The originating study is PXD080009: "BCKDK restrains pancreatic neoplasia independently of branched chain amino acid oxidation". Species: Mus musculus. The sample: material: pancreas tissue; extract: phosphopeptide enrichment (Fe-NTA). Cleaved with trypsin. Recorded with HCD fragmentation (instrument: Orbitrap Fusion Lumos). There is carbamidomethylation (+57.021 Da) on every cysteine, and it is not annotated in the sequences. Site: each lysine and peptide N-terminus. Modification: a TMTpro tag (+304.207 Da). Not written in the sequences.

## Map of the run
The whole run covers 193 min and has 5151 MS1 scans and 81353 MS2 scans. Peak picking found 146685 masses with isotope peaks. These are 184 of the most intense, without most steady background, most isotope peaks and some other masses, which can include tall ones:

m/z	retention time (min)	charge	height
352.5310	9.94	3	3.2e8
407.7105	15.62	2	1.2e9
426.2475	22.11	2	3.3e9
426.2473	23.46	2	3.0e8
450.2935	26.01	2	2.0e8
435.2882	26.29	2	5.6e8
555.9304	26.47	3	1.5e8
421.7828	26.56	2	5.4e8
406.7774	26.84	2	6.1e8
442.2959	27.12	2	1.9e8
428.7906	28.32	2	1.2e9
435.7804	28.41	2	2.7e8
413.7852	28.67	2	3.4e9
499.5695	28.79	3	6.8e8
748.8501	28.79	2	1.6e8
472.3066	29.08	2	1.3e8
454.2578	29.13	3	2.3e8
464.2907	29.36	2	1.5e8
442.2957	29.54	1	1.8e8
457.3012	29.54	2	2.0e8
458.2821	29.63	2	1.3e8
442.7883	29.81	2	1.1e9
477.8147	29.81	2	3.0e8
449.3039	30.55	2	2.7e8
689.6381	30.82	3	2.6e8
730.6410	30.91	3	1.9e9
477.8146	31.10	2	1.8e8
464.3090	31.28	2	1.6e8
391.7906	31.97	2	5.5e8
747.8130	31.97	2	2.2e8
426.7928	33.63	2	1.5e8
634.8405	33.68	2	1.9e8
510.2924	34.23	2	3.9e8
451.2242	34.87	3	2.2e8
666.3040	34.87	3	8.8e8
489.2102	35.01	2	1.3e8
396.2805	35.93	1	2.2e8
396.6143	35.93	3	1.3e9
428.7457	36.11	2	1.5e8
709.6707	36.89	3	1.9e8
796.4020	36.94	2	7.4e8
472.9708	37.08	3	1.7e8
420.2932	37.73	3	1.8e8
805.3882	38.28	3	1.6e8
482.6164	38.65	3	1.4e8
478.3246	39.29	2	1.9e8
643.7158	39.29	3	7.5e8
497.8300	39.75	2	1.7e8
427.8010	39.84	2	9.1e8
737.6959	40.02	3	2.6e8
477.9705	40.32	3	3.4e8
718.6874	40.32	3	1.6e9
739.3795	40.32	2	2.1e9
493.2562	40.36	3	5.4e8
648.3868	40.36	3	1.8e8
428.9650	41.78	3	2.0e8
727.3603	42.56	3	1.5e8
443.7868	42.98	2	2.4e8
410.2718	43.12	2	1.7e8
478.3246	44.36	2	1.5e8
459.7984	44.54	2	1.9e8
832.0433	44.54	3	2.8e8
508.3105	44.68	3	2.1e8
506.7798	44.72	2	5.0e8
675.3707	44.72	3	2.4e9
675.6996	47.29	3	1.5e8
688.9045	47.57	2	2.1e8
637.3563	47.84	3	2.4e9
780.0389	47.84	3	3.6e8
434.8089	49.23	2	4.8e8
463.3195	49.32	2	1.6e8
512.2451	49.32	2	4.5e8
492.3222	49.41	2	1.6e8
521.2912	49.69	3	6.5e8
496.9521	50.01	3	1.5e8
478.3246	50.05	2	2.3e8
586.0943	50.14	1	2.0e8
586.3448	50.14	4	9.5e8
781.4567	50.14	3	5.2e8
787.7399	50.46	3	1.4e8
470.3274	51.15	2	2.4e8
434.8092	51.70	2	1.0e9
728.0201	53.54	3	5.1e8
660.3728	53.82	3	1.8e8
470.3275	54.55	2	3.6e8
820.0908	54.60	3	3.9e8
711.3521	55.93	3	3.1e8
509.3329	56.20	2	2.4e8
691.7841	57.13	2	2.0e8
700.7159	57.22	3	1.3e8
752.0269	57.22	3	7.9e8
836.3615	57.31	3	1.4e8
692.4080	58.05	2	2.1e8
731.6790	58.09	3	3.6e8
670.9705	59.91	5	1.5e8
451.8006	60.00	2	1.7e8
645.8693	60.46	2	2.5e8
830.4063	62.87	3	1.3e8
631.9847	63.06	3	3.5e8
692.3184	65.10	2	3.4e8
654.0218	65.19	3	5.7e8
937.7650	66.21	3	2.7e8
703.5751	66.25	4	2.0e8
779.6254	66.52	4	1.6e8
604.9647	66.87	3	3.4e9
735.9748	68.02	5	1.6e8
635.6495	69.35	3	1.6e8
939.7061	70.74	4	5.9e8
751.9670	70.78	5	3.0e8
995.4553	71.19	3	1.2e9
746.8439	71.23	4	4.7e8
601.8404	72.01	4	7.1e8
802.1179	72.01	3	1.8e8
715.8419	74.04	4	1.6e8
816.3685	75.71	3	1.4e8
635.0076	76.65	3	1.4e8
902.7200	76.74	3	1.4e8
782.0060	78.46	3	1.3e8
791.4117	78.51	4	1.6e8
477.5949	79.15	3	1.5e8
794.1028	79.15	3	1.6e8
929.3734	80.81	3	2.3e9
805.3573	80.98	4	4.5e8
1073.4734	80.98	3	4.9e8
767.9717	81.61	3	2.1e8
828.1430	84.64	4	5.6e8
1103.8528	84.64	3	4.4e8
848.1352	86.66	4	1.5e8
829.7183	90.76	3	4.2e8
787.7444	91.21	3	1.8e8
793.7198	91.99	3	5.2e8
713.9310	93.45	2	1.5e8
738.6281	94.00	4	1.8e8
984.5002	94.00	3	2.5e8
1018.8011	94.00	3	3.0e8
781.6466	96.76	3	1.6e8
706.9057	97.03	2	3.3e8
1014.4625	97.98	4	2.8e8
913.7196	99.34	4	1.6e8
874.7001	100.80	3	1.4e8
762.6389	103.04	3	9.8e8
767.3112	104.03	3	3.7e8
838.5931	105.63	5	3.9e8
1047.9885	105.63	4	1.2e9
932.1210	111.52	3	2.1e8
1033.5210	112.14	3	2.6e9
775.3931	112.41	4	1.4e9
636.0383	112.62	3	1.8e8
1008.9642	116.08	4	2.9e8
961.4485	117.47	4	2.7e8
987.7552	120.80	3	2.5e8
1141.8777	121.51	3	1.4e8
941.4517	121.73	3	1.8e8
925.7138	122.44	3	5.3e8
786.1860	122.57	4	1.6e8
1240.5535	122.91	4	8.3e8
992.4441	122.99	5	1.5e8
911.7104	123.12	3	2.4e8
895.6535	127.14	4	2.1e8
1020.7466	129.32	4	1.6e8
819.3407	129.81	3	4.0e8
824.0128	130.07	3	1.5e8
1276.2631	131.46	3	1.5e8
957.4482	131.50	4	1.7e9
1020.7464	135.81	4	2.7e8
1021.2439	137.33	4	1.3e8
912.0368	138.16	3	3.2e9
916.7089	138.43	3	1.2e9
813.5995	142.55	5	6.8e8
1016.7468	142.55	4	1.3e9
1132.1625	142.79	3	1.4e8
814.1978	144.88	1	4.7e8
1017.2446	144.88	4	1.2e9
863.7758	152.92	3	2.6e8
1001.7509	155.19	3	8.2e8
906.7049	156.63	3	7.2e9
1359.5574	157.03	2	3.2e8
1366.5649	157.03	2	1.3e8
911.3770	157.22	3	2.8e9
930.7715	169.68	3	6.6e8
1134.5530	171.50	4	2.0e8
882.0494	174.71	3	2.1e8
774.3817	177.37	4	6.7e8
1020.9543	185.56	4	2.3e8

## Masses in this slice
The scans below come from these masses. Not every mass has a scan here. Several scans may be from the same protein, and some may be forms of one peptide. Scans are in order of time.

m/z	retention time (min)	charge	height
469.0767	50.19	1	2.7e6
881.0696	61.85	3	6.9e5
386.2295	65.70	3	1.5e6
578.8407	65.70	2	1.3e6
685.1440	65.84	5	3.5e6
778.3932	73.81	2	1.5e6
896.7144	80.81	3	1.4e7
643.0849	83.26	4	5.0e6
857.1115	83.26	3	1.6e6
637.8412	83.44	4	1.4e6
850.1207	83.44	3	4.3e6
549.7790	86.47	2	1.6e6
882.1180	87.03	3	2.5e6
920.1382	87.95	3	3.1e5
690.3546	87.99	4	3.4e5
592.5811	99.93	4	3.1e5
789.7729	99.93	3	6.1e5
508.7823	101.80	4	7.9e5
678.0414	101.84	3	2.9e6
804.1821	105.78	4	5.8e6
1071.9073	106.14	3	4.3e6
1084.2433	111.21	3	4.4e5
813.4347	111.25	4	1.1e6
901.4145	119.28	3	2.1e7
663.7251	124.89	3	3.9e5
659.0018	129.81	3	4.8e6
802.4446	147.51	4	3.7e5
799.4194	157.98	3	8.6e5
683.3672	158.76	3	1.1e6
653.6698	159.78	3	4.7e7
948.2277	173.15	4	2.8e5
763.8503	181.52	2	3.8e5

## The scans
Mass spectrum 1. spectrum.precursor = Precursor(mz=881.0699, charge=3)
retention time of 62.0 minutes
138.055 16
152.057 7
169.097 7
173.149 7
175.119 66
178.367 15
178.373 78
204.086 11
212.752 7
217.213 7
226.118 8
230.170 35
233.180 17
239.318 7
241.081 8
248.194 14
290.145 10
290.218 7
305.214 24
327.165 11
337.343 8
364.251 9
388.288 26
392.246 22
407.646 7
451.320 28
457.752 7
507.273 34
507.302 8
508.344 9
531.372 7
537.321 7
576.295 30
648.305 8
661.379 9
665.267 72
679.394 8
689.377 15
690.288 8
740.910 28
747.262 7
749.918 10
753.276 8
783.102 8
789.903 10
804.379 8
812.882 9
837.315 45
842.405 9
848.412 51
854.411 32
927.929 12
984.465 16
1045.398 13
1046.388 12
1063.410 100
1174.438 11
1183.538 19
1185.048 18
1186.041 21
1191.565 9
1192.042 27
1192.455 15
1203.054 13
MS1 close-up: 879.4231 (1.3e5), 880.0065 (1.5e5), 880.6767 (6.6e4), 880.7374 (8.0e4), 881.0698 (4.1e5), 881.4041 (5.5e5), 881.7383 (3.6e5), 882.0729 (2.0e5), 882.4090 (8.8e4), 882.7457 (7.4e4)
Assigned peaks:
  175.119 y1 +R
  290.145 y2 +D
  665.267 y5 +CSQ
  837.315 y7 +GD
  1063.410 y9 +PE
  1192.455 y10 +E
  812.882 y11²⁺ +K
  927.929 y13²⁺ +TE
  984.465 y14²⁺ +I
  392.246 b1 +S
  507.273 b2 +D
  789.903 b8²⁺
  1045.398 y9-H2O
  1046.388 y9-NH3
  1174.438 y10-H2O
  576.295 b3-H3PO4
  689.377 b4-H3PO4
  740.910 b8-H3PO4²⁺
  1185.048 b16-H3PO4²⁺
  364.251 a1
  848.412 prec-H3PO4³⁺
  305.214 whole tag
ID: SDS[+79.9663]ITEKEPEGDCSQDR (near certain)
Protein: Nucleolar GTP-binding protein 2 (Gnl2, Q99LH1)

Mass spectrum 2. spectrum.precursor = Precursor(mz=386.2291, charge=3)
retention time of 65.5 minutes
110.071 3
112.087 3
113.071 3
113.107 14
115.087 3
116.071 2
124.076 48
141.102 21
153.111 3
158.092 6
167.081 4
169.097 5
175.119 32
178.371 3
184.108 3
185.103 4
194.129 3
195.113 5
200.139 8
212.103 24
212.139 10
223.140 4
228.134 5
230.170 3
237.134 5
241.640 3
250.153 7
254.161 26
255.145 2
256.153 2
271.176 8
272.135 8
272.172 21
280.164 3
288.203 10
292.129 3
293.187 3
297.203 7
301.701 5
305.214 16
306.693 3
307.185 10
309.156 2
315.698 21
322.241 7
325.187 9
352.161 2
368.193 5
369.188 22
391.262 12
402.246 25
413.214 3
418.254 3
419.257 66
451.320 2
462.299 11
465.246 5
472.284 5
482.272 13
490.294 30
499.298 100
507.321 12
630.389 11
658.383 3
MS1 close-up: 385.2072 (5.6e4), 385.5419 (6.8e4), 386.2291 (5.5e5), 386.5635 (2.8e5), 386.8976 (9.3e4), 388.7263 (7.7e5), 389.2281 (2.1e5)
Assigned peaks:
  175.119 y1 +R
  288.203 y2 +L
  402.246 y3 +N
  499.298 y4 +P
  250.153 y4²⁺
  419.257 b1 +N
  490.294 b2 +A
  658.383 b4 +S[-18.0106]V
  158.092 y1-NH3
  271.176 y2-NH3
  482.272 y4-NH3
  241.640 y4-NH3²⁺
  472.284 b2-H2O
  391.262 a1
  462.299 a2
  630.389 a4
  141.102 internal S[-18.0106]V-CO
  169.097 internal S[-18.0106]V
  184.108 internal PN-CO
  200.139 internal NL-CO
  212.103 internal PN
  228.134 internal NL
  325.187 internal PNL
  112.087 R-NH3 immonium
  305.214 whole tag
ID: NAS[-18.0106]VPNLR (very likely)
Protein: Mitochondrial fission regulator 1-like (Mtfr1l, Q9CWE0)

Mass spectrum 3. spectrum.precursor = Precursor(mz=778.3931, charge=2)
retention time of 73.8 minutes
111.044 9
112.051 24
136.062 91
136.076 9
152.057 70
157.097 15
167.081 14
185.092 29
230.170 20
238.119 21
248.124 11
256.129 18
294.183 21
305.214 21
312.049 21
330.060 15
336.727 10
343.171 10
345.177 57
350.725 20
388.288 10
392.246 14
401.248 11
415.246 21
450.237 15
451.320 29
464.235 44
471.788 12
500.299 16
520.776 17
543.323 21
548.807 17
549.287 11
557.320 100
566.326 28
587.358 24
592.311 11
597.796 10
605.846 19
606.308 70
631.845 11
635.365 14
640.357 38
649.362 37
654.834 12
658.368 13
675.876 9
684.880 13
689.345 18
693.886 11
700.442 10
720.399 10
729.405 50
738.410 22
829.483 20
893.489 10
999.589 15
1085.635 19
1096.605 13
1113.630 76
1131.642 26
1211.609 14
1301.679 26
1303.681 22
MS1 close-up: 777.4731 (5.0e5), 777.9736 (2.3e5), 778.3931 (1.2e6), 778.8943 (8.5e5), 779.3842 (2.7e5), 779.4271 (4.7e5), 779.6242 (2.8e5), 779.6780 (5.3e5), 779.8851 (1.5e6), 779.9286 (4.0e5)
Assigned peaks:
  248.124 y3 +SAA
  345.177 y4 +P
  520.776 b6²⁺
  549.287 b7²⁺ +G
  1211.609 b8 +N
  606.308 b8²⁺
  654.834 b9²⁺ +P
  587.358 b3-H3PO4
  700.442 b4-H3PO4
  829.483 b5-H3PO4
  471.788 b6-H3PO4²⁺
  999.589 b7-H3PO4
  500.299 b7-H3PO4²⁺
  1113.630 b8-H3PO4
  557.320 b8-H3PO4²⁺
  597.796 b8-NH3²⁺
  605.846 b9-H3PO4²⁺
  649.362 b10-H3PO4²⁺
  689.345 b10-H2O²⁺
  684.880 b11-H3PO4²⁺
  729.405 prec-H3PO4²⁺
  157.097 internal PS-CO
  167.081 internal PS-H2O
  185.092 internal PS
  238.119 internal PSA-H2O
  256.129 internal PSA
  305.214 whole tag
ID: RGS[+79.9663]LELGNPSAA (near certain)
Protein: Supervillin (Svil, Q8K4L3)

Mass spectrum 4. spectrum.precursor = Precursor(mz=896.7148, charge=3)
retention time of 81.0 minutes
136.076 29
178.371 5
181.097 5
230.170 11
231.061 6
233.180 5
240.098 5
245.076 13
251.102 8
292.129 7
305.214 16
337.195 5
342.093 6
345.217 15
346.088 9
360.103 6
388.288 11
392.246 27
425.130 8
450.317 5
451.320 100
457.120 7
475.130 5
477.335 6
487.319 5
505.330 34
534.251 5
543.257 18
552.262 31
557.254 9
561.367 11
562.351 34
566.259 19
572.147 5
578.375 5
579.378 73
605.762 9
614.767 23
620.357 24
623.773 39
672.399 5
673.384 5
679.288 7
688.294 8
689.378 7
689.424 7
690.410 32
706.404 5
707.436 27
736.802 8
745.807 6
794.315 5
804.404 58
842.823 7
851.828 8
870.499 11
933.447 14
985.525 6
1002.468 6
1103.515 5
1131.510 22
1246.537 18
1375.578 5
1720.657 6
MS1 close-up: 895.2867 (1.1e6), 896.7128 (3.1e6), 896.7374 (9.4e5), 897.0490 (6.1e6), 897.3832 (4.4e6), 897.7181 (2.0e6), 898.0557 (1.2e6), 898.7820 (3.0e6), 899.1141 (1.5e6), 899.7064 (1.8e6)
Assigned peaks: nothing assigned
ID: unassigned

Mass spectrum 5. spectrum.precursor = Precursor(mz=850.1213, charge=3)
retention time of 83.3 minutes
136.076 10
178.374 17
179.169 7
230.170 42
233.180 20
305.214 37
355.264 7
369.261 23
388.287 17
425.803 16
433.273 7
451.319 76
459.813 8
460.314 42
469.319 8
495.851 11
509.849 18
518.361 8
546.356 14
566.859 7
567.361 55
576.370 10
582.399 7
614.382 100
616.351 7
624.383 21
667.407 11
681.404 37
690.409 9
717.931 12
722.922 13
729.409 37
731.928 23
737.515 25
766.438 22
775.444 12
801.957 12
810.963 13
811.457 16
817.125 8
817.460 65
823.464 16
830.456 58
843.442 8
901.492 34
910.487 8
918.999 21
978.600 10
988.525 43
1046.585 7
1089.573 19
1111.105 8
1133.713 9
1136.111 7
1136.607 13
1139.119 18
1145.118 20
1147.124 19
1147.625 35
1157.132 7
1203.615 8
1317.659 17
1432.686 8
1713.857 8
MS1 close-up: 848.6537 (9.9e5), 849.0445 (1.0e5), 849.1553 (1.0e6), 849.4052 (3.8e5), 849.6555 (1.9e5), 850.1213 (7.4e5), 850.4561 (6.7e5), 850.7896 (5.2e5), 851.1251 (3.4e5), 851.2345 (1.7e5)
Assigned peaks:
  451.319 y1 +K
  614.382 y2 +Y
  729.409 y3 +D
  830.456 y4 +T
  901.492 y5 +A
  988.525 y6 +S
  1089.573 y7 +T
  1203.615 y8 +N
  1317.659 y9 +N
  1432.686 y10 +D
  737.515 b1 +K
  369.261 b1²⁺
  425.803 b2²⁺ +L
  616.351 b5²⁺ +S[+79.9663]VD
  1713.857 y13-H3PO4
  460.314 b3-H3PO4²⁺
  509.849 b4-H3PO4²⁺
  1133.713 b5-H3PO4
  567.361 b5-H3PO4²⁺
  624.383 b6-H3PO4²⁺
  681.404 b7-H3PO4²⁺
  731.928 b8-H3PO4²⁺
  775.444 b9-H3PO4²⁺
  810.963 b10-H3PO4²⁺
  918.999 b12-H3PO4²⁺
  817.460 prec-H3PO4³⁺
  136.076 Y immonium
  305.214 whole tag
ID: KLS[+79.9663]VDNNTSATDYK (near certain)
Protein: Supervillin (Svil, Q8K4L3)

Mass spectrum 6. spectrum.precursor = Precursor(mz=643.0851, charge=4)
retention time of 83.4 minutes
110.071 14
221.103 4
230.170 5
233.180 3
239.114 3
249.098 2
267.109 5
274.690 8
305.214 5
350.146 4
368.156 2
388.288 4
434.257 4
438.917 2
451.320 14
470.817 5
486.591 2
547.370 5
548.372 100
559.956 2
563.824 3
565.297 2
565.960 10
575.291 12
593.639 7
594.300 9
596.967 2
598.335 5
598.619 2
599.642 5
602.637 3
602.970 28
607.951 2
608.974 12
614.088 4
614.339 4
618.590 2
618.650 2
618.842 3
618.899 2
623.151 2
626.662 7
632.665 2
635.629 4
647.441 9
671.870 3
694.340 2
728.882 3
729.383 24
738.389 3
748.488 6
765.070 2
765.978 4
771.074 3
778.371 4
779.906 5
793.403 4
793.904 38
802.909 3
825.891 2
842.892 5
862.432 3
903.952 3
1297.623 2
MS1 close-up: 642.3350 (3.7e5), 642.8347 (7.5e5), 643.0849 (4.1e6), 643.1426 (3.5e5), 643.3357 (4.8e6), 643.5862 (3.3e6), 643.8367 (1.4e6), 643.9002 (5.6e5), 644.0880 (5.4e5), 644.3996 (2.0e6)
Assigned peaks:
  451.320 y1 +K
  548.372 y2 +P
  274.690 y2²⁺
  647.441 y3 +V
  748.488 y4 +T
  434.257 b1 +E
  565.297 b2 +M
  694.340 b3 +E
  563.824 b4²⁺ +K
  778.371 b7²⁺ +S[+79.9663]FD
  842.892 b8²⁺ +E
  607.951 b9³⁺ +H
  598.335 b5-H3PO4²⁺
  671.870 b6-H3PO4²⁺
  729.383 b7-H3PO4²⁺
  793.904 b8-H3PO4²⁺
  862.432 b9-H3PO4²⁺
  618.590 prec-H3PO4⁴⁺
  221.103 internal HT-H2O
  239.114 internal HT
  249.098 internal EH-H2O
  267.109 internal EH
  350.146 internal EHT-H2O
  368.156 internal EHT
  110.071 H immonium
  305.214 whole tag
  618.842 prec-H3PO4⁴⁺ 13C
ID: EMEKS[+79.9663]FDEHTVPK (near certain)
Protein: Supervillin (Svil, Q8K4L3)

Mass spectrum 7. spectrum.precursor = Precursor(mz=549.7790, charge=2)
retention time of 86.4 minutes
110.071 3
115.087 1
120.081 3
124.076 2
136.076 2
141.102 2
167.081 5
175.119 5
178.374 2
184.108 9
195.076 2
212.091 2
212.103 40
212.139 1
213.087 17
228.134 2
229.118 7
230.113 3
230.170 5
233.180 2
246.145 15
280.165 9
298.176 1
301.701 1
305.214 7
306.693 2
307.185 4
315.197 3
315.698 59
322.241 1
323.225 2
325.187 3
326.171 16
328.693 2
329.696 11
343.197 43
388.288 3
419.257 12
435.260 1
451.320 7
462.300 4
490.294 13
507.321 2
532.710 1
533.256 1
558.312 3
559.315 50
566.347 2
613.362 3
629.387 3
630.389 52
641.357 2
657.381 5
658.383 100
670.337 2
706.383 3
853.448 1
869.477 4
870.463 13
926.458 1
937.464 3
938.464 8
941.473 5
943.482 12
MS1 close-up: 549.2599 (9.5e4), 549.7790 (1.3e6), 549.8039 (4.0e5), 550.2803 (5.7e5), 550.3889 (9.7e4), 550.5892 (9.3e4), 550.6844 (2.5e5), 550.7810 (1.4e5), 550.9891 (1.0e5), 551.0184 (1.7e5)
Assigned peaks:
  246.145 y2 +NL
  343.197 y3 +P
  419.257 b1 +N
  490.294 b2 +A
  228.134 y2-H2O
  229.118 y2-NH3
  325.187 y3-H2O
  326.171 y3-NH3
  559.315 b3-H3PO4
  658.383 b4-H3PO4
  869.477 b6-H3PO4
  462.300 a2
  184.108 internal PN-CO
  212.103 internal PN
  305.214 whole tag
ID: NAS[+79.9663]VPNL (near certain)
Protein: Mitochondrial fission regulator 1-like (Mtfr1l, Q9CWE0)

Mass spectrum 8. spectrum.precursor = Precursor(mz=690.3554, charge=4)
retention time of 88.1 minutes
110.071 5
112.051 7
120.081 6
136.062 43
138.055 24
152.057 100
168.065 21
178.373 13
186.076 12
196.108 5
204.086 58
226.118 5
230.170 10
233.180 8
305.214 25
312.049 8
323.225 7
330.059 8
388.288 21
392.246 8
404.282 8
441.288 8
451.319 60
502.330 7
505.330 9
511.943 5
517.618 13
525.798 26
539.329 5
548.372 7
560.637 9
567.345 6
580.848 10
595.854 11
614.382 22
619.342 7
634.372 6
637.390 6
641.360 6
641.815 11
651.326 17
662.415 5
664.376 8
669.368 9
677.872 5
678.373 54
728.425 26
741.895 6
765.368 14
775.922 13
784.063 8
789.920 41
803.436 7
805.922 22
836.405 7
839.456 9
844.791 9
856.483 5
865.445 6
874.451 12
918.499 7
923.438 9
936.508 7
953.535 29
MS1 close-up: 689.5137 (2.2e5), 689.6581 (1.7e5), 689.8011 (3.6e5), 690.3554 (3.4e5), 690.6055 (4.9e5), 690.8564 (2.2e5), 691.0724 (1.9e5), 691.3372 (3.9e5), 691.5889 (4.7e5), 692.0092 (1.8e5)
Assigned peaks:
  451.319 y1 +K
  614.382 y2 +Y
  728.425 y3 +N
  856.483 y4 +Q
  953.535 y5 +P
  525.798 y6²⁺ +P
  651.326 b4
  765.368 b5 +N
  836.405 b6 +A
  923.438 b7 +S
  678.373 b8²⁺ +K
  839.456 y4-NH3
  936.508 y5-NH3
  669.368 b8-H2O²⁺
  805.922 b10-H3PO4²⁺
  305.214 whole tag
ID: GSSDNASKWS[+79.9663]PPQNYK (near certain)
Protein: Abscission/NoCut checkpoint regulator (Zfyve19, Q9DAZ9)

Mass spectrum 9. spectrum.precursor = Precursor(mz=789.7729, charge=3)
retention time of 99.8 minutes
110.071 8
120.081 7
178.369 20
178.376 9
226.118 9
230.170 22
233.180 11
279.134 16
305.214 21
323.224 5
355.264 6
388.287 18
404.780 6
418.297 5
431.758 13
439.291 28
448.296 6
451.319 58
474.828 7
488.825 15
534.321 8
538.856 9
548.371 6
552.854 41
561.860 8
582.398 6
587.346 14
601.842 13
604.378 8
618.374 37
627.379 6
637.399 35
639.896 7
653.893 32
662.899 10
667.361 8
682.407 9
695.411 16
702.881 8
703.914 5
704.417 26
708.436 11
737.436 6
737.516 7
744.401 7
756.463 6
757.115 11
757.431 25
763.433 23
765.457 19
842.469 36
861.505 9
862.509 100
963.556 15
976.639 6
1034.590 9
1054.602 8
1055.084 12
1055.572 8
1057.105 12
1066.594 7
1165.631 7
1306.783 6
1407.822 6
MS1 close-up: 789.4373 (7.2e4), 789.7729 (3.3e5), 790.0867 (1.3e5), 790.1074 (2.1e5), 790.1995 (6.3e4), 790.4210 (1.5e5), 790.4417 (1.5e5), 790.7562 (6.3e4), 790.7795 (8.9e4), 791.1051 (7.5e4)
Assigned peaks:
  451.319 y1 +K
  637.399 y2 +W
  708.436 y3 +A
  765.457 y4 +G
  862.509 y5 +P
  431.758 y5²⁺
  963.556 y6 +T
  1034.590 y7 +A
  1165.631 y8 +M
  737.516 b1 +K
  404.780 b2²⁺ +A
  601.842 b5²⁺ +S[+79.9663]VQ
  667.361 b6²⁺ +M
  702.881 b7²⁺ +A
  439.291 b3-H3PO4²⁺
  976.639 b4-H3PO4
  488.825 b4-H3PO4²⁺
  552.854 b5-H3PO4²⁺
  618.374 b6-H3PO4²⁺
  1306.783 b7-H3PO4
  653.893 b7-H3PO4²⁺
  1407.822 b8-H3PO4
  704.417 b8-H3PO4²⁺
  744.401 b8-H2O²⁺
  757.115 prec-H3PO4³⁺
  226.118 internal PGA
  305.214 whole tag
ID: KAS[+79.9663]VQMATPGAWK (near certain)
Protein: Supervillin (Svil, Q8K4L3)

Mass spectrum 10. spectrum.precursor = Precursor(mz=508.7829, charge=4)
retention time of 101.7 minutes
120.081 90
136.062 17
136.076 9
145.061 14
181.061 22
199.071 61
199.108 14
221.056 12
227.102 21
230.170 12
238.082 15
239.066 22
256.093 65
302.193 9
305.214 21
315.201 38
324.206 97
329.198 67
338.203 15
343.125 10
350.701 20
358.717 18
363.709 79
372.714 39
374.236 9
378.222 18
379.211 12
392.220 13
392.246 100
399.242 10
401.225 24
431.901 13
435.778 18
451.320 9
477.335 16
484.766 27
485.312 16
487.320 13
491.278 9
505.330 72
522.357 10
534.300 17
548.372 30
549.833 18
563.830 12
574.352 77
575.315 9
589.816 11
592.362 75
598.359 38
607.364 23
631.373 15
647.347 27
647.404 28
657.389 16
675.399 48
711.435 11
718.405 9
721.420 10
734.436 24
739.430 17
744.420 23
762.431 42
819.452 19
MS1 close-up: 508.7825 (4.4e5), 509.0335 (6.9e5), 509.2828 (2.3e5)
Assigned peaks:
  451.320 y1 +K
  548.372 y2 +P
  484.766 y5²⁺ +PRS[+79.9663]
  534.300 y6²⁺ +V
  647.347 y8²⁺ +PE
  431.901 y8³⁺
  392.246 b1 +S
  505.330 b2 +I
  592.362 b3 +S
  739.430 b4 +F
  435.778 y5-H3PO4²⁺
  485.312 y6-H3PO4²⁺
  549.833 y7-H3PO4²⁺
  589.816 y7-H2O²⁺
  598.359 y8-H3PO4²⁺
  487.320 b2-H2O
  574.352 b3-H2O
  721.420 b4-H2O
  477.335 a2
  711.435 a4
  120.081 F immonium
  305.214 whole tag
ID: SISFPEVPRS[+79.9663]PK (near certain)
Protein: Supervillin (Svil, Q8K4L3)

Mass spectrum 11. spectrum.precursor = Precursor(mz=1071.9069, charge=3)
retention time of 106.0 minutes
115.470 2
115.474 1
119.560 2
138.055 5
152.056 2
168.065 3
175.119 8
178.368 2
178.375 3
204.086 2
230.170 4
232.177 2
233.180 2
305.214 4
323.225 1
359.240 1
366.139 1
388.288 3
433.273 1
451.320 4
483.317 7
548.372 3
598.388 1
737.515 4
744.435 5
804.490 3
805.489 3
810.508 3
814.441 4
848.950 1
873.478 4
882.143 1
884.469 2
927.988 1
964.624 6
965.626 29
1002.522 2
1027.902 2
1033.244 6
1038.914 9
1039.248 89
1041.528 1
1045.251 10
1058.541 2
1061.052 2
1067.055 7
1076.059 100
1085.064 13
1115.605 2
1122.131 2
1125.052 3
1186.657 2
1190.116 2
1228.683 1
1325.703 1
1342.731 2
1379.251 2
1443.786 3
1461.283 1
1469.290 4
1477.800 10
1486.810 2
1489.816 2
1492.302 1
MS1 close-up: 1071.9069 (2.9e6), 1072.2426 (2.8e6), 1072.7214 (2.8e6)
Assigned peaks:
  175.119 y1 +R
  359.240 y3 +AL
  744.435 y7
  873.478 y8 +E
  1002.522 y9 +E
  1115.605 y10 +L
  1228.683 y11 +L
  1342.731 y12 +N
  814.441 y14²⁺ +RE
  1125.052 y20²⁺
  737.515 b1 +K
  965.626 b3 +LD
  483.317 b3²⁺
  1325.703 y12-NH3
  848.950 y15-H3PO4²⁺
  884.469 y16-H3PO4²⁺
  1076.059 y20-H3PO4²⁺
  1190.116 y22-H3PO4²⁺
  927.988 b11-NH3²⁺
  1122.131 b15-H3PO4²⁺
  1186.657 b16-H3PO4²⁺
  1379.251 b20-H3PO4²⁺
  1039.248 prec-H3PO4³⁺
  305.214 whole tag
ID: KLDPAQSAS[+79.9663]RENLLEEQGSIALR (very likely)
Protein: Spectrin alpha chain, non-erythrocytic 1 (Sptan1, P16546)

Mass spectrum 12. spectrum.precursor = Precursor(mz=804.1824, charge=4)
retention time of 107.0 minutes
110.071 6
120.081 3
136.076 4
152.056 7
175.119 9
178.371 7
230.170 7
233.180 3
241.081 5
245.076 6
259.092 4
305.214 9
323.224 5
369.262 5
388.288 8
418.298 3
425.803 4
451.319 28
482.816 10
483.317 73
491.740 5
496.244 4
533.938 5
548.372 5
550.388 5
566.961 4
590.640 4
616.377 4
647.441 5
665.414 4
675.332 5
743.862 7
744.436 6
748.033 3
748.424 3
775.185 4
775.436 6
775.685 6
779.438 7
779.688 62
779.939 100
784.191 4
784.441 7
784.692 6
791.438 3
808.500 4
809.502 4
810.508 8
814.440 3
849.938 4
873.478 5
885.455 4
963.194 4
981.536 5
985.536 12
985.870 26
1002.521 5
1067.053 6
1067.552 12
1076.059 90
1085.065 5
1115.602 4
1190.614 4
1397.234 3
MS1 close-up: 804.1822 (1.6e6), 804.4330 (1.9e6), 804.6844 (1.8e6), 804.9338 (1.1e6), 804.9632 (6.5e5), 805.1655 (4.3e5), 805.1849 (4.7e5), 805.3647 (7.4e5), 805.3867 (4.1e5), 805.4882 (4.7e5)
The same neutral mass as scan 11, at another charge. Recurring here: that scan's b3²⁺, y1, y7, y8, y9, y10 and y14²⁺.
Assigned peaks:
  175.119 y1 +R
  616.377 y6
  744.436 y7 +Q
  873.478 y8 +E
  1002.521 y9 +E
  1115.602 y10 +L
  814.440 y14²⁺
  369.262 b1²⁺ +K
  425.803 b2²⁺ +L
  483.317 b3²⁺ +D
  1076.059 y20-H3PO4²⁺
  779.688 prec-H3PO4⁴⁺
  305.214 whole tag
  779.939 prec-H3PO4⁴⁺ 13C
ID: KLDPAQSAS[+79.9663]RENLLEEQGSIALR (toss-up); else KLDPAQS[+79.9663]ASRENLLEEQGSIALR (toss-up)
Same sequence; the site is what is uncertain.
Protein: Spectrin alpha chain, non-erythrocytic 1 (Sptan1, P16546)

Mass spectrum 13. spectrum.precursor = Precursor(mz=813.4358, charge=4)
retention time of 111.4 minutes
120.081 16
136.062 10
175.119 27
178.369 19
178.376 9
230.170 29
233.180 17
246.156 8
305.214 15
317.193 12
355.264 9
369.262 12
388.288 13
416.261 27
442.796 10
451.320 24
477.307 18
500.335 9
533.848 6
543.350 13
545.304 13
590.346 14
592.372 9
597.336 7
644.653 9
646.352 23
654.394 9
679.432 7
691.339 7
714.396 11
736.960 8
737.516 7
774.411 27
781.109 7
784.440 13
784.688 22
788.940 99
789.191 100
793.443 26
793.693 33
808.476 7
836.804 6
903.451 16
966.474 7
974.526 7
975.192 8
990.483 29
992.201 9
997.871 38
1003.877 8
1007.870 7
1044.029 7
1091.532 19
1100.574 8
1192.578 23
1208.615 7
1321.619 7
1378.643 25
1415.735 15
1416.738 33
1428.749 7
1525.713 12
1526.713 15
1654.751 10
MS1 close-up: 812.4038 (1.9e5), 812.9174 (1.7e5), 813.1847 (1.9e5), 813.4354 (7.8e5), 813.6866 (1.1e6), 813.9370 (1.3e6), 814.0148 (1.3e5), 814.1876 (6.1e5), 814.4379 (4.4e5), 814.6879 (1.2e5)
Assigned peaks:
  175.119 y1 +R
  246.156 y2 +A
  317.193 y3 +A
  416.261 y4 +V
  545.304 y5 +E
  646.352 y6 +T
  774.411 y7 +Q
  903.451 y8 +E
  990.483 y9 +S
  1091.532 y10 +T
  1192.578 y11 +T
  1321.619 y12 +E
  1378.643 y13 +G
  1525.713 y14 +F
  1654.751 y15 +E
  1044.029 y16²⁺ +K
  1100.574 y17²⁺ +L
  737.516 b1 +K
  369.262 b1²⁺
  442.796 b2²⁺ +F
  1208.615 y19-H3PO4²⁺
  477.307 b3-H3PO4²⁺
  533.848 b4-H3PO4²⁺
  788.940 prec-H3PO4⁴⁺
  120.081 F immonium
  305.214 whole tag
  789.191 prec-H3PO4⁴⁺ 13C
  1526.713 y14 13C
ID: KFS[+79.9663]LKEFGETTSEQTEVAAR (near certain)
Protein: Supervillin (Svil, Q8K4L3)

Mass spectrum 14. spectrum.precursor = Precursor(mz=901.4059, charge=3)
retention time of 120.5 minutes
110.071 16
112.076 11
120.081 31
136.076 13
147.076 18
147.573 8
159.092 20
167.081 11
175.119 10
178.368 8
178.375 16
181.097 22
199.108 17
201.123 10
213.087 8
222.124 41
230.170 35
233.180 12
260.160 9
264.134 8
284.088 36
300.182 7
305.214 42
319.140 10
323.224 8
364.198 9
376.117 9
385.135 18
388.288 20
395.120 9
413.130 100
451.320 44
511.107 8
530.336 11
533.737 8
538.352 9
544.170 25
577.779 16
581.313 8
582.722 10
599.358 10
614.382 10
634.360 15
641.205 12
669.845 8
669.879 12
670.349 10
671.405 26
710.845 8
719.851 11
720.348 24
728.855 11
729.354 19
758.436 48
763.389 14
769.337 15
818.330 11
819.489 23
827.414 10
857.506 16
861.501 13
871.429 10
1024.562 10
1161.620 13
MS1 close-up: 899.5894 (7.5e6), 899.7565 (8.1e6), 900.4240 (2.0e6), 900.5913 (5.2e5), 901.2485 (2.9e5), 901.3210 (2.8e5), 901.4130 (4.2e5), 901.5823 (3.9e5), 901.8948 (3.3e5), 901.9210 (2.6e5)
Assigned peaks:
  147.076 y1 +Q
  260.160 y2 +I
  861.501 b5
  1024.562 b6 +Y
  1161.620 b7 +H
  581.313 b7²⁺
  110.071 H immonium
  136.076 Y immonium
  305.214 whole tag
ID: VTLQDYHLPDS[+79.9663]DEDEETAIQ (long shot); else VTLQDYHLPDSDEDEET[+79.9663]AIQ (long shot)
Same sequence; the site is what is uncertain.
Protein: Abscission/NoCut checkpoint regulator (Zfyve19, Q9DAZ9), if the peptide is right

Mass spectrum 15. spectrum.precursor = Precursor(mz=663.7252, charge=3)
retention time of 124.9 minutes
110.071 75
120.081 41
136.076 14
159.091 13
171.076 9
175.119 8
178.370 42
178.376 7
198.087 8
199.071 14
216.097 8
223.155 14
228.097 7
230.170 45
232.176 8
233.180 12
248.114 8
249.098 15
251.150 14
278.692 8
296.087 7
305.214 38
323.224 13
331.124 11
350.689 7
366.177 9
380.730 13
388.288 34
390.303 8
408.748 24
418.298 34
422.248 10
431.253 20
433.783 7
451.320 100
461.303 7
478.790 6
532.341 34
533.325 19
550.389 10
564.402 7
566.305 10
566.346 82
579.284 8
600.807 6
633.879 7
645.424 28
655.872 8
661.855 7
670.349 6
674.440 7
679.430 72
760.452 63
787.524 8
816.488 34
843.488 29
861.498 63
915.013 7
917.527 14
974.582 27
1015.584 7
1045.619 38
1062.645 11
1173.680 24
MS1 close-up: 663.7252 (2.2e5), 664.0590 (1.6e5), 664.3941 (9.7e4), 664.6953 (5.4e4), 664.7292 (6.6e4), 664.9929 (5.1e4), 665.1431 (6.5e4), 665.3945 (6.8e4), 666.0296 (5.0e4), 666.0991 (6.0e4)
Assigned peaks:
  451.320 y1 +K
  566.346 y2 +D
  679.430 y3 +L
  816.488 y4 +H
  408.748 y4²⁺
  1015.584 y6 +AQ
  418.298 b1 +L
  532.341 b2 +N
  645.424 b3 +L
  760.452 b4 +D
  861.498 b5 +T
  974.582 b6 +L
  1045.619 b7 +A
  1173.680 b8 +Q
  655.872 b9²⁺ +H
  843.488 b5-H2O
  390.303 a1
  223.155 internal HL-CO
  251.150 internal HL
  366.177 internal HLD
  110.071 H immonium
  305.214 whole tag
ID: LNLDTLAQHLDK (near certain)
Protein: sn-1-specific diacylglycerol lipase ABHD11 (Abhd11, Q8K4F5)

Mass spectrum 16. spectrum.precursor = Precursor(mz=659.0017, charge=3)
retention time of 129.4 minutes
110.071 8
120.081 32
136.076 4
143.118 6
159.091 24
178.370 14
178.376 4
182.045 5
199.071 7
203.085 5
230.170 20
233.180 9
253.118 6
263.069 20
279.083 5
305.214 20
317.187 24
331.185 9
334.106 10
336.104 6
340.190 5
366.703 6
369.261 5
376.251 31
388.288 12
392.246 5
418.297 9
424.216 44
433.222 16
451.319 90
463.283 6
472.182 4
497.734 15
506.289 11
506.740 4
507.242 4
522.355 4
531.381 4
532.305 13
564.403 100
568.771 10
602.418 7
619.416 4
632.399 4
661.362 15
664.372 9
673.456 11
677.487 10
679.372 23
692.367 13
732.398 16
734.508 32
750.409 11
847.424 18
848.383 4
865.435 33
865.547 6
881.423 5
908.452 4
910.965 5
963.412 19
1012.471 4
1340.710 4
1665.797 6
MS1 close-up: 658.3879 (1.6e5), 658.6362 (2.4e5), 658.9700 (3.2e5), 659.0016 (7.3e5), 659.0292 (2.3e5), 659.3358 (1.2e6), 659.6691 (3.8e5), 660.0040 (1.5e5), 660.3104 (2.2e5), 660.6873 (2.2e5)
Assigned peaks:
  451.319 y1 +K
  564.403 y2 +L
  677.487 y3 +I
  734.508 y4 +G
  865.547 y5 +M
  376.251 b1 +A
  463.283 b2 +S
  848.383 b5 +S[+79.9663]FA
  963.412 b6 +D
  532.305 b3-H3PO4
  679.372 b4-H3PO4
  750.409 b5-H3PO4
  865.435 b6-H3PO4
  1012.471 b7-H3PO4
  263.069 internal DM[+15.9949]
  279.083 internal M[+15.9949]M
  334.106 internal ADM[+15.9949]
  336.104 internal M[+15.9949]MG
  120.081 F immonium
  305.214 whole tag
ID: ASS[+79.9663]FADM[+15.9949]MGILK (near certain)
Protein: Mitochondrial fission regulator 1-like (Mtfr1l, Q9CWE0)

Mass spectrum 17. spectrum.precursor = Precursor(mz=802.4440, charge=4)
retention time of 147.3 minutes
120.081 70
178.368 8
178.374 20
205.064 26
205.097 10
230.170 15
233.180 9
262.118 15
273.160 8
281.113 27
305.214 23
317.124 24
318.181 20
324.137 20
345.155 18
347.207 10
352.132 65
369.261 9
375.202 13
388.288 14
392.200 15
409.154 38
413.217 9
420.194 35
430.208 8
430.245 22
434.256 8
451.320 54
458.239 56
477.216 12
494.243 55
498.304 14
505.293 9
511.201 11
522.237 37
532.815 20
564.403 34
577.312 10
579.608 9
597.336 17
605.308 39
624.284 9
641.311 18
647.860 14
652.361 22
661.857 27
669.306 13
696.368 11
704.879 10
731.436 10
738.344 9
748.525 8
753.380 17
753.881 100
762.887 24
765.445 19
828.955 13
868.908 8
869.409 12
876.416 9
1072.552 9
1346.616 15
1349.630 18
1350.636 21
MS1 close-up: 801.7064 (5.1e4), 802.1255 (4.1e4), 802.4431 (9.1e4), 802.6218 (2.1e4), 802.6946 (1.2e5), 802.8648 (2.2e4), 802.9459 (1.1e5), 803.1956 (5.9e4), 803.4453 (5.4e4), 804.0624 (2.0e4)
Assigned peaks:
  451.320 y1 +K
  564.403 y2 +I
  748.525 y4 +AL
  434.256 b1 +E
  505.293 b2 +A
  652.361 b3 +F
  765.445 b4 +L
  828.955 b9²⁺
  1072.552 b14²⁺
  120.081 F immonium
  305.214 whole tag
ID: EAFLNTEDKGDSLDSVEALIK (very likely)
Protein: Spectrin alpha chain, non-erythrocytic 1 (Sptan1, P16546)

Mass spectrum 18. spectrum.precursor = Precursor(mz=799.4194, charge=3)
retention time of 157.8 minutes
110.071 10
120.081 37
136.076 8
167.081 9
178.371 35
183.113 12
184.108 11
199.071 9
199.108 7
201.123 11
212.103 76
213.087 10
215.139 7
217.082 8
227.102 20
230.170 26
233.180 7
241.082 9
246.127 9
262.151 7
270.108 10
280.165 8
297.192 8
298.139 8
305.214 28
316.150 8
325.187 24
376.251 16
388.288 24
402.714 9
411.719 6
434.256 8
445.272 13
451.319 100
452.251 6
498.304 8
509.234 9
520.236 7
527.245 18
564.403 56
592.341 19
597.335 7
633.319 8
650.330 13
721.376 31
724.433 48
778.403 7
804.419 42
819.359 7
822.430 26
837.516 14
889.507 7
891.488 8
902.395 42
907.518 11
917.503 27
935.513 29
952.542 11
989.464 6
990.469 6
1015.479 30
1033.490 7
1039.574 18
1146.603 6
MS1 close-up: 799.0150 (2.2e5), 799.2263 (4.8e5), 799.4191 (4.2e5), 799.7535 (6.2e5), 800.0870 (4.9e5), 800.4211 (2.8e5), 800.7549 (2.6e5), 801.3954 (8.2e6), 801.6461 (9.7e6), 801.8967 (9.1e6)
Assigned peaks:
  451.319 y1 +K
  564.403 y2 +L
  724.433 y3 +C
  837.516 y4 +L
  952.542 y5 +D
  1039.574 y6 +S
  376.251 b1 +A
  819.359 b4 +S[+79.9663]FE
  1033.490 b6 +TL
  445.272 b2-H3PO4
  592.341 b3-H3PO4
  721.376 b4-H3PO4
  822.430 b5-H3PO4
  902.395 b5-H2O
  935.513 b6-H3PO4
  1015.479 b6-H2O
  1146.603 b8-H3PO4
  183.113 internal IS-H2O
  184.108 internal PN-CO
  201.123 internal IS
  212.103 internal PN
  215.139 internal TL
  298.139 internal ISD-H2O
  316.150 internal ISD
  325.187 internal LPN
  527.245 internal PNISD
  120.081 F immonium
  305.214 whole tag
ID: AS[+79.9663]FETLPNISDLCLK (near certain)
Protein: Mitochondrial fission regulator 1-like (Mtfr1l, Q9CWE0)

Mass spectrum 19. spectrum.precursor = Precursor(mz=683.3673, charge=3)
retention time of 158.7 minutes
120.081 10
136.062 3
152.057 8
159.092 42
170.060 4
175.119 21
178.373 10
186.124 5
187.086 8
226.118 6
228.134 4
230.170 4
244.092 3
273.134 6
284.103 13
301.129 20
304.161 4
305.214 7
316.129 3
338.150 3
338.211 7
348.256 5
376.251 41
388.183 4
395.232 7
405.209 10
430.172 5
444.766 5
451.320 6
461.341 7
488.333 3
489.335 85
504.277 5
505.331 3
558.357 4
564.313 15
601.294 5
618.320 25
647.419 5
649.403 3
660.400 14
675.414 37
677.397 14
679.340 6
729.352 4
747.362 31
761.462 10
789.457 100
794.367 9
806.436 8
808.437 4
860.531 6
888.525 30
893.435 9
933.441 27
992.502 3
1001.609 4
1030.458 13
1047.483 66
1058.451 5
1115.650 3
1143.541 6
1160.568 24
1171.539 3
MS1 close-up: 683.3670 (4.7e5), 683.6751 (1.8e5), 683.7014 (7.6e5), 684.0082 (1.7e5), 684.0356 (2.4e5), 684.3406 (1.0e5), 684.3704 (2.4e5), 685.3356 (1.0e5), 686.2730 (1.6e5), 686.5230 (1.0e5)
Assigned peaks:
  175.119 y1 +R
  304.161 y2 +E
  405.209 y3 +T
  504.277 y4 +V
  618.320 y5 +N
  747.362 y6 +E
  933.441 y7 +W
  1047.483 y8 +N
  1160.568 y9 +I
  376.251 b1 +A
  489.335 b2 +I
  675.414 b3 +W
  789.457 b4 +N
  888.525 b5 +V
  1001.609 b6 +I
  1115.650 b7 +N
  388.183 y3-NH3
  601.294 y5-NH3
  729.352 y6-H2O
  1030.458 y8-NH3
  1143.541 y9-NH3
  348.256 a1
  461.341 a2
  647.419 a3
  761.462 a4
  860.531 a5
  228.134 internal IN
  244.092 internal EN
  273.134 internal WN-CO
  301.129 internal WN
  316.129 internal WE
  430.172 internal NWE
  159.092 W immonium
  305.214 whole tag
ID: AIWNVINWENVTER (near certain)
Protein: Superoxide dismutase [Mn], mitochondrial (Sod2, P09671)

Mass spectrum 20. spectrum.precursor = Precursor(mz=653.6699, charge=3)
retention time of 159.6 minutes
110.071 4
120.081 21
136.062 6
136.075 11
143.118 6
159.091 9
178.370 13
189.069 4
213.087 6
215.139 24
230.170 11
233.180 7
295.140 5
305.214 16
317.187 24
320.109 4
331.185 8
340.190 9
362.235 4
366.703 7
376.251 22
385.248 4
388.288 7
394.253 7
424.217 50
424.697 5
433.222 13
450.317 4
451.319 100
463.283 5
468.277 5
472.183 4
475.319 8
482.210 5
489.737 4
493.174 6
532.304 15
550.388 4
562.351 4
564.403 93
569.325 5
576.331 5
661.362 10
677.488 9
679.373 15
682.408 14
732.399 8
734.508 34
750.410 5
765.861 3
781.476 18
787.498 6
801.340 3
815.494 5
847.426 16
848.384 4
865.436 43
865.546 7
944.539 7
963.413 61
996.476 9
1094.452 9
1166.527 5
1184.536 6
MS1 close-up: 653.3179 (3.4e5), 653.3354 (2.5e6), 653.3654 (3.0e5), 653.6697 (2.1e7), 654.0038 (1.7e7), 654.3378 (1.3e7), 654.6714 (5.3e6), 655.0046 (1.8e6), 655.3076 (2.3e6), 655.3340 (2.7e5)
Against scan 16, this peptide measures about 16.00 Da lighter. Shared peaks include that scan's b2, b5, b6, y1, y2, y3, y4 and y5.
Assigned peaks:
  451.319 y1 +K
  564.403 y2 +L
  677.488 y3 +I
  734.508 y4 +G
  865.546 y5 +M
  376.251 b1 +A
  463.283 b2 +S
  848.384 b5 +S[+79.9663]FA
  963.413 b6 +D
  1094.452 b7 +M
  532.304 b3-H3PO4
  679.373 b4-H3PO4
  750.410 b5-H3PO4
  865.436 b6-H3PO4
  996.476 b7-H3PO4
  1184.536 b9-H3PO4
  189.069 internal MG
  320.109 internal MMG
  120.081 F immonium
  305.214 whole tag
ID: ASS[+79.9663]FADMMGILK (near certain)
Protein: Mitochondrial fission regulator 1-like (Mtfr1l, Q9CWE0)

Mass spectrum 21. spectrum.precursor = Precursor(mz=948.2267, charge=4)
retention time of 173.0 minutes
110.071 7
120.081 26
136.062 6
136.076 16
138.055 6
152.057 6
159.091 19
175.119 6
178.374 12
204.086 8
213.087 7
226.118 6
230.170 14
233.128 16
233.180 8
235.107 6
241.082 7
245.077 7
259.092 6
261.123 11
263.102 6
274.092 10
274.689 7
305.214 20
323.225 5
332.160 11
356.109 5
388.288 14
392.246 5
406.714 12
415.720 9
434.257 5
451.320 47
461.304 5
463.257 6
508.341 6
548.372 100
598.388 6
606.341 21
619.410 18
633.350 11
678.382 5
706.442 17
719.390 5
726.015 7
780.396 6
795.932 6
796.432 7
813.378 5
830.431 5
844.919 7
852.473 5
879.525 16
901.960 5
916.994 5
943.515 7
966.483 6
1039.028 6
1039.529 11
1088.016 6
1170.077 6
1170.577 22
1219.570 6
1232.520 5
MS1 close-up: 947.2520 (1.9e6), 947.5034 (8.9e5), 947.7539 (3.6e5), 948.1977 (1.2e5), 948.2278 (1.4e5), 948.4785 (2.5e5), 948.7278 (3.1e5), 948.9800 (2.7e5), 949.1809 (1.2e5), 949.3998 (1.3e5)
Assigned peaks:
  451.320 y1 +K
  548.372 y2 +P
  274.689 y2²⁺
  619.410 y3 +A
  879.525 y5 +PY
  392.246 b1 +S
  606.341 b3 +VD
  830.431 b5 +HS
  415.720 b5²⁺
  943.515 b6 +I
  780.396 b11²⁺
  844.919 b12²⁺ +E
  1088.016 b16²⁺
  406.714 b5-H2O²⁺
  463.257 b6-H2O²⁺
  633.350 b9-H3PO4²⁺
  795.932 b12-H3PO4²⁺
  852.473 b13-H3PO4²⁺
  916.994 b14-H3PO4²⁺
  1039.028 b16-H3PO4²⁺
  1170.077 b18-H3PO4²⁺
  213.087 internal DP
  233.128 internal PY-CO
  235.107 internal YA
  241.082 internal EE-H2O
  245.077 internal ED
  259.092 internal EE
  261.123 internal PY
  263.102 internal DF
  332.160 internal PYA
  110.071 H immonium
  120.081 F immonium
  136.076 Y immonium
  305.214 whole tag
  796.432 b12-H3PO4²⁺ 13C
  1039.529 b16-H3PO4²⁺ 13C
ID: SVDHSIPRS[+79.9663]PVELEEDFDVIFDPYAPK (very likely)
Protein: Supervillin (Svil, Q8K4L3)

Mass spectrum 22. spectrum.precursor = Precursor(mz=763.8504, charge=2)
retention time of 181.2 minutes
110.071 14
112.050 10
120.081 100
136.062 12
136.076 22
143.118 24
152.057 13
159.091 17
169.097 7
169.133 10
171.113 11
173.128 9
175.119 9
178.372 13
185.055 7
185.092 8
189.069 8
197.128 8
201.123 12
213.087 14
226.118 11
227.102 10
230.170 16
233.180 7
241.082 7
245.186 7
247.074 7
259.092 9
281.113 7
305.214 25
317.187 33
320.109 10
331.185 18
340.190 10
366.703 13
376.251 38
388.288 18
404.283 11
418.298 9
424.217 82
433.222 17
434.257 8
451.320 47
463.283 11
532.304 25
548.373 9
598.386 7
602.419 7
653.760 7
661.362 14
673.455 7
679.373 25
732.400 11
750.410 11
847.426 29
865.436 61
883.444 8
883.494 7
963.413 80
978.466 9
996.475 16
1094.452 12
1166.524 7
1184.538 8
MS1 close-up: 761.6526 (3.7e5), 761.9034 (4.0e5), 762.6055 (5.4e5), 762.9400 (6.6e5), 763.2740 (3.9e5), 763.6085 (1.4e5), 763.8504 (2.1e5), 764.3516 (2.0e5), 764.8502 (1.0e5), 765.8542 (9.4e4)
Relative to scan 20, this peptide measures about 432.30 Da lighter. Shared peaks include scan 20's b1, b2, b6 and b7. Shifted by that mass: that scan's y3 to 245.186 (y2 here).
Assigned peaks:
  245.186 y2 +IL
  376.251 b1 +A
  463.283 b2 +S
  963.413 b6
  1094.452 b7 +M
  532.304 b3-H3PO4
  679.373 b4-H3PO4
  750.410 b5-H3PO4
  865.436 b6-H3PO4
  996.475 b7-H3PO4
  1184.538 b9-H3PO4
  320.109 internal MMG
  120.081 F immonium
  305.214 whole tag
ID: ASS[+79.9663]FADMMGIL (near certain)
Protein: Mitochondrial fission regulator 1-like (Mtfr1l, Q9CWE0)

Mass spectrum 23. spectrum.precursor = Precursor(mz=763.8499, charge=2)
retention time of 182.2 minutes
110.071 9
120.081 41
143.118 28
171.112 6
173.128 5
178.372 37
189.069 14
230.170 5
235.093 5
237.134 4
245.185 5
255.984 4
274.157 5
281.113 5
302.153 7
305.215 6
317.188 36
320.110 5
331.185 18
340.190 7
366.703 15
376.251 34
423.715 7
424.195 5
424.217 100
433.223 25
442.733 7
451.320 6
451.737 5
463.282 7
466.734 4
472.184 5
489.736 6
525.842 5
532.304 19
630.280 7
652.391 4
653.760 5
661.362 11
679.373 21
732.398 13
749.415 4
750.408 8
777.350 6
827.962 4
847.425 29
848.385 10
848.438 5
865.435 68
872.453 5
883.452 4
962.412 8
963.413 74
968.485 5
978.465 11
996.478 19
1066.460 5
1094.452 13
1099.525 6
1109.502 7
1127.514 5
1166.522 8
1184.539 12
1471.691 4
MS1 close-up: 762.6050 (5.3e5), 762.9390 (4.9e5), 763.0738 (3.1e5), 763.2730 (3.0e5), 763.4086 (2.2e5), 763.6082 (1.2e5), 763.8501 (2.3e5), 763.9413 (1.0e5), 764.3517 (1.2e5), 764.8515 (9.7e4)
The same precursor as scan 22. Shared peaks include that scan's b1, b2, b6, b7 and y2.
Assigned peaks:
  245.185 y2 +IL
  376.251 b1 +A
  463.282 b2 +S
  630.280 b3 +S[+79.9663]
  777.350 b4 +F
  848.385 b5 +A
  963.413 b6 +D
  1094.452 b7 +M
  532.304 b3-H3PO4
  679.373 b4-H3PO4
  750.408 b5-H3PO4
  865.435 b6-H3PO4
  996.478 b7-H3PO4
  1127.514 b8-H3PO4
  1184.539 b9-H3PO4
  1066.460 a7
  302.153 internal MGI
  320.110 internal MMG
  120.081 F immonium
  305.215 whole tag
ID: ASS[+79.9663]FADMMGIL (near certain)
Protein: Mitochondrial fission regulator 1-like (Mtfr1l, Q9CWE0)

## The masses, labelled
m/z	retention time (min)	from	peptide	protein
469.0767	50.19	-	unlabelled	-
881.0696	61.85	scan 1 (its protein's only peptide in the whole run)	SDS[+79.9663]ITEKEPEGDCSQDR	Gnl2 (rests on one peptide)
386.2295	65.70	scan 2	NAS[-18.0106]VPNLR	Mtfr1l
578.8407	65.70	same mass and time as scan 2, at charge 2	NAS[-18.0106]VPNLR	Mtfr1l
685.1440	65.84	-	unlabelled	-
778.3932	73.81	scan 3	RGS[+79.9663]LELGNPSAA	Svil
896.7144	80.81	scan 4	unlabelled	-
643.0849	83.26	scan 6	EMEKS[+79.9663]FDEHTVPK	Svil
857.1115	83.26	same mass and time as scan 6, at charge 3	EMEKS[+79.9663]FDEHTVPK	Svil
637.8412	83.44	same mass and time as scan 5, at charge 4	KLS[+79.9663]VDNNTSATDYK	Svil
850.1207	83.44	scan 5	KLS[+79.9663]VDNNTSATDYK	Svil
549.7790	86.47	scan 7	NAS[+79.9663]VPNL	Mtfr1l
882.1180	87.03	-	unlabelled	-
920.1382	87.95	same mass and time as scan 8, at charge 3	GSSDNASKWS[+79.9663]PPQNYK	Zfyve19
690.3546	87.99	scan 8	GSSDNASKWS[+79.9663]PPQNYK	Zfyve19
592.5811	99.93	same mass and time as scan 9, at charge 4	KAS[+79.9663]VQMATPGAWK	Svil
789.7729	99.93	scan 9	KAS[+79.9663]VQMATPGAWK	Svil
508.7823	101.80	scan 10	SISFPEVPRS[+79.9663]PK	Svil
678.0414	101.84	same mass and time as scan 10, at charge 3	SISFPEVPRS[+79.9663]PK	Svil
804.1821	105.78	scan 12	KLDPAQSAS[+79.9663]RENLLEEQGSIALR (site uncertain)	Sptan1
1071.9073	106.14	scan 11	KLDPAQSAS[+79.9663]RENLLEEQGSIALR	Sptan1
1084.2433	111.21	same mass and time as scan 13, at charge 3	KFS[+79.9663]LKEFGETTSEQTEVAAR	Svil
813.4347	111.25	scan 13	KFS[+79.9663]LKEFGETTSEQTEVAAR	Svil
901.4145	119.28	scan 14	VTLQDYHLPDS[+79.9663]DEDEETAIQ (only a guess)	Zfyve19, if the peptide is right
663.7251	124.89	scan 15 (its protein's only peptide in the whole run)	LNLDTLAQHLDK	Abhd11 (rests on one peptide)
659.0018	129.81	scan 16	ASS[+79.9663]FADM[+15.9949]MGILK	Mtfr1l
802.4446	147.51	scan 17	EAFLNTEDKGDSLDSVEALIK	Sptan1
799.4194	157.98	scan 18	AS[+79.9663]FETLPNISDLCLK	Mtfr1l
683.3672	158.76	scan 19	AIWNVINWENVTER	Sod2
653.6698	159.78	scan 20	ASS[+79.9663]FADMMGILK	Mtfr1l
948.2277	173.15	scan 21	SVDHSIPRS[+79.9663]PVELEEDFDVIFDPYAPK	Svil
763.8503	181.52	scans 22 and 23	ASS[+79.9663]FADMMGIL	Mtfr1l

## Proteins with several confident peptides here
- Scans 2, 7, 16, 18, 20, 22 and 23: 5 peptides of Mitochondrial fission regulator 1-like (Mtfr1l, Q9CWE0). These scans cover residues 37-51, 98-105 and 233-244 of its 289 residues.
- Scans 3, 5, 6, 9, 10, 13 and 21: 7 peptides of Supervillin (Svil, Q8K4L3). These scans cover residues 218-229, 662-674, 855-868, 958-969, 1009-1041 and 1270-1296 of its 2170 residues.
- Scans 11, 12 and 17: 2 peptides of Spectrin alpha chain, non-erythrocytic 1 (Sptan1, P16546). These scans cover residues 1023-1045 and 1465-1485 of its 2472 residues.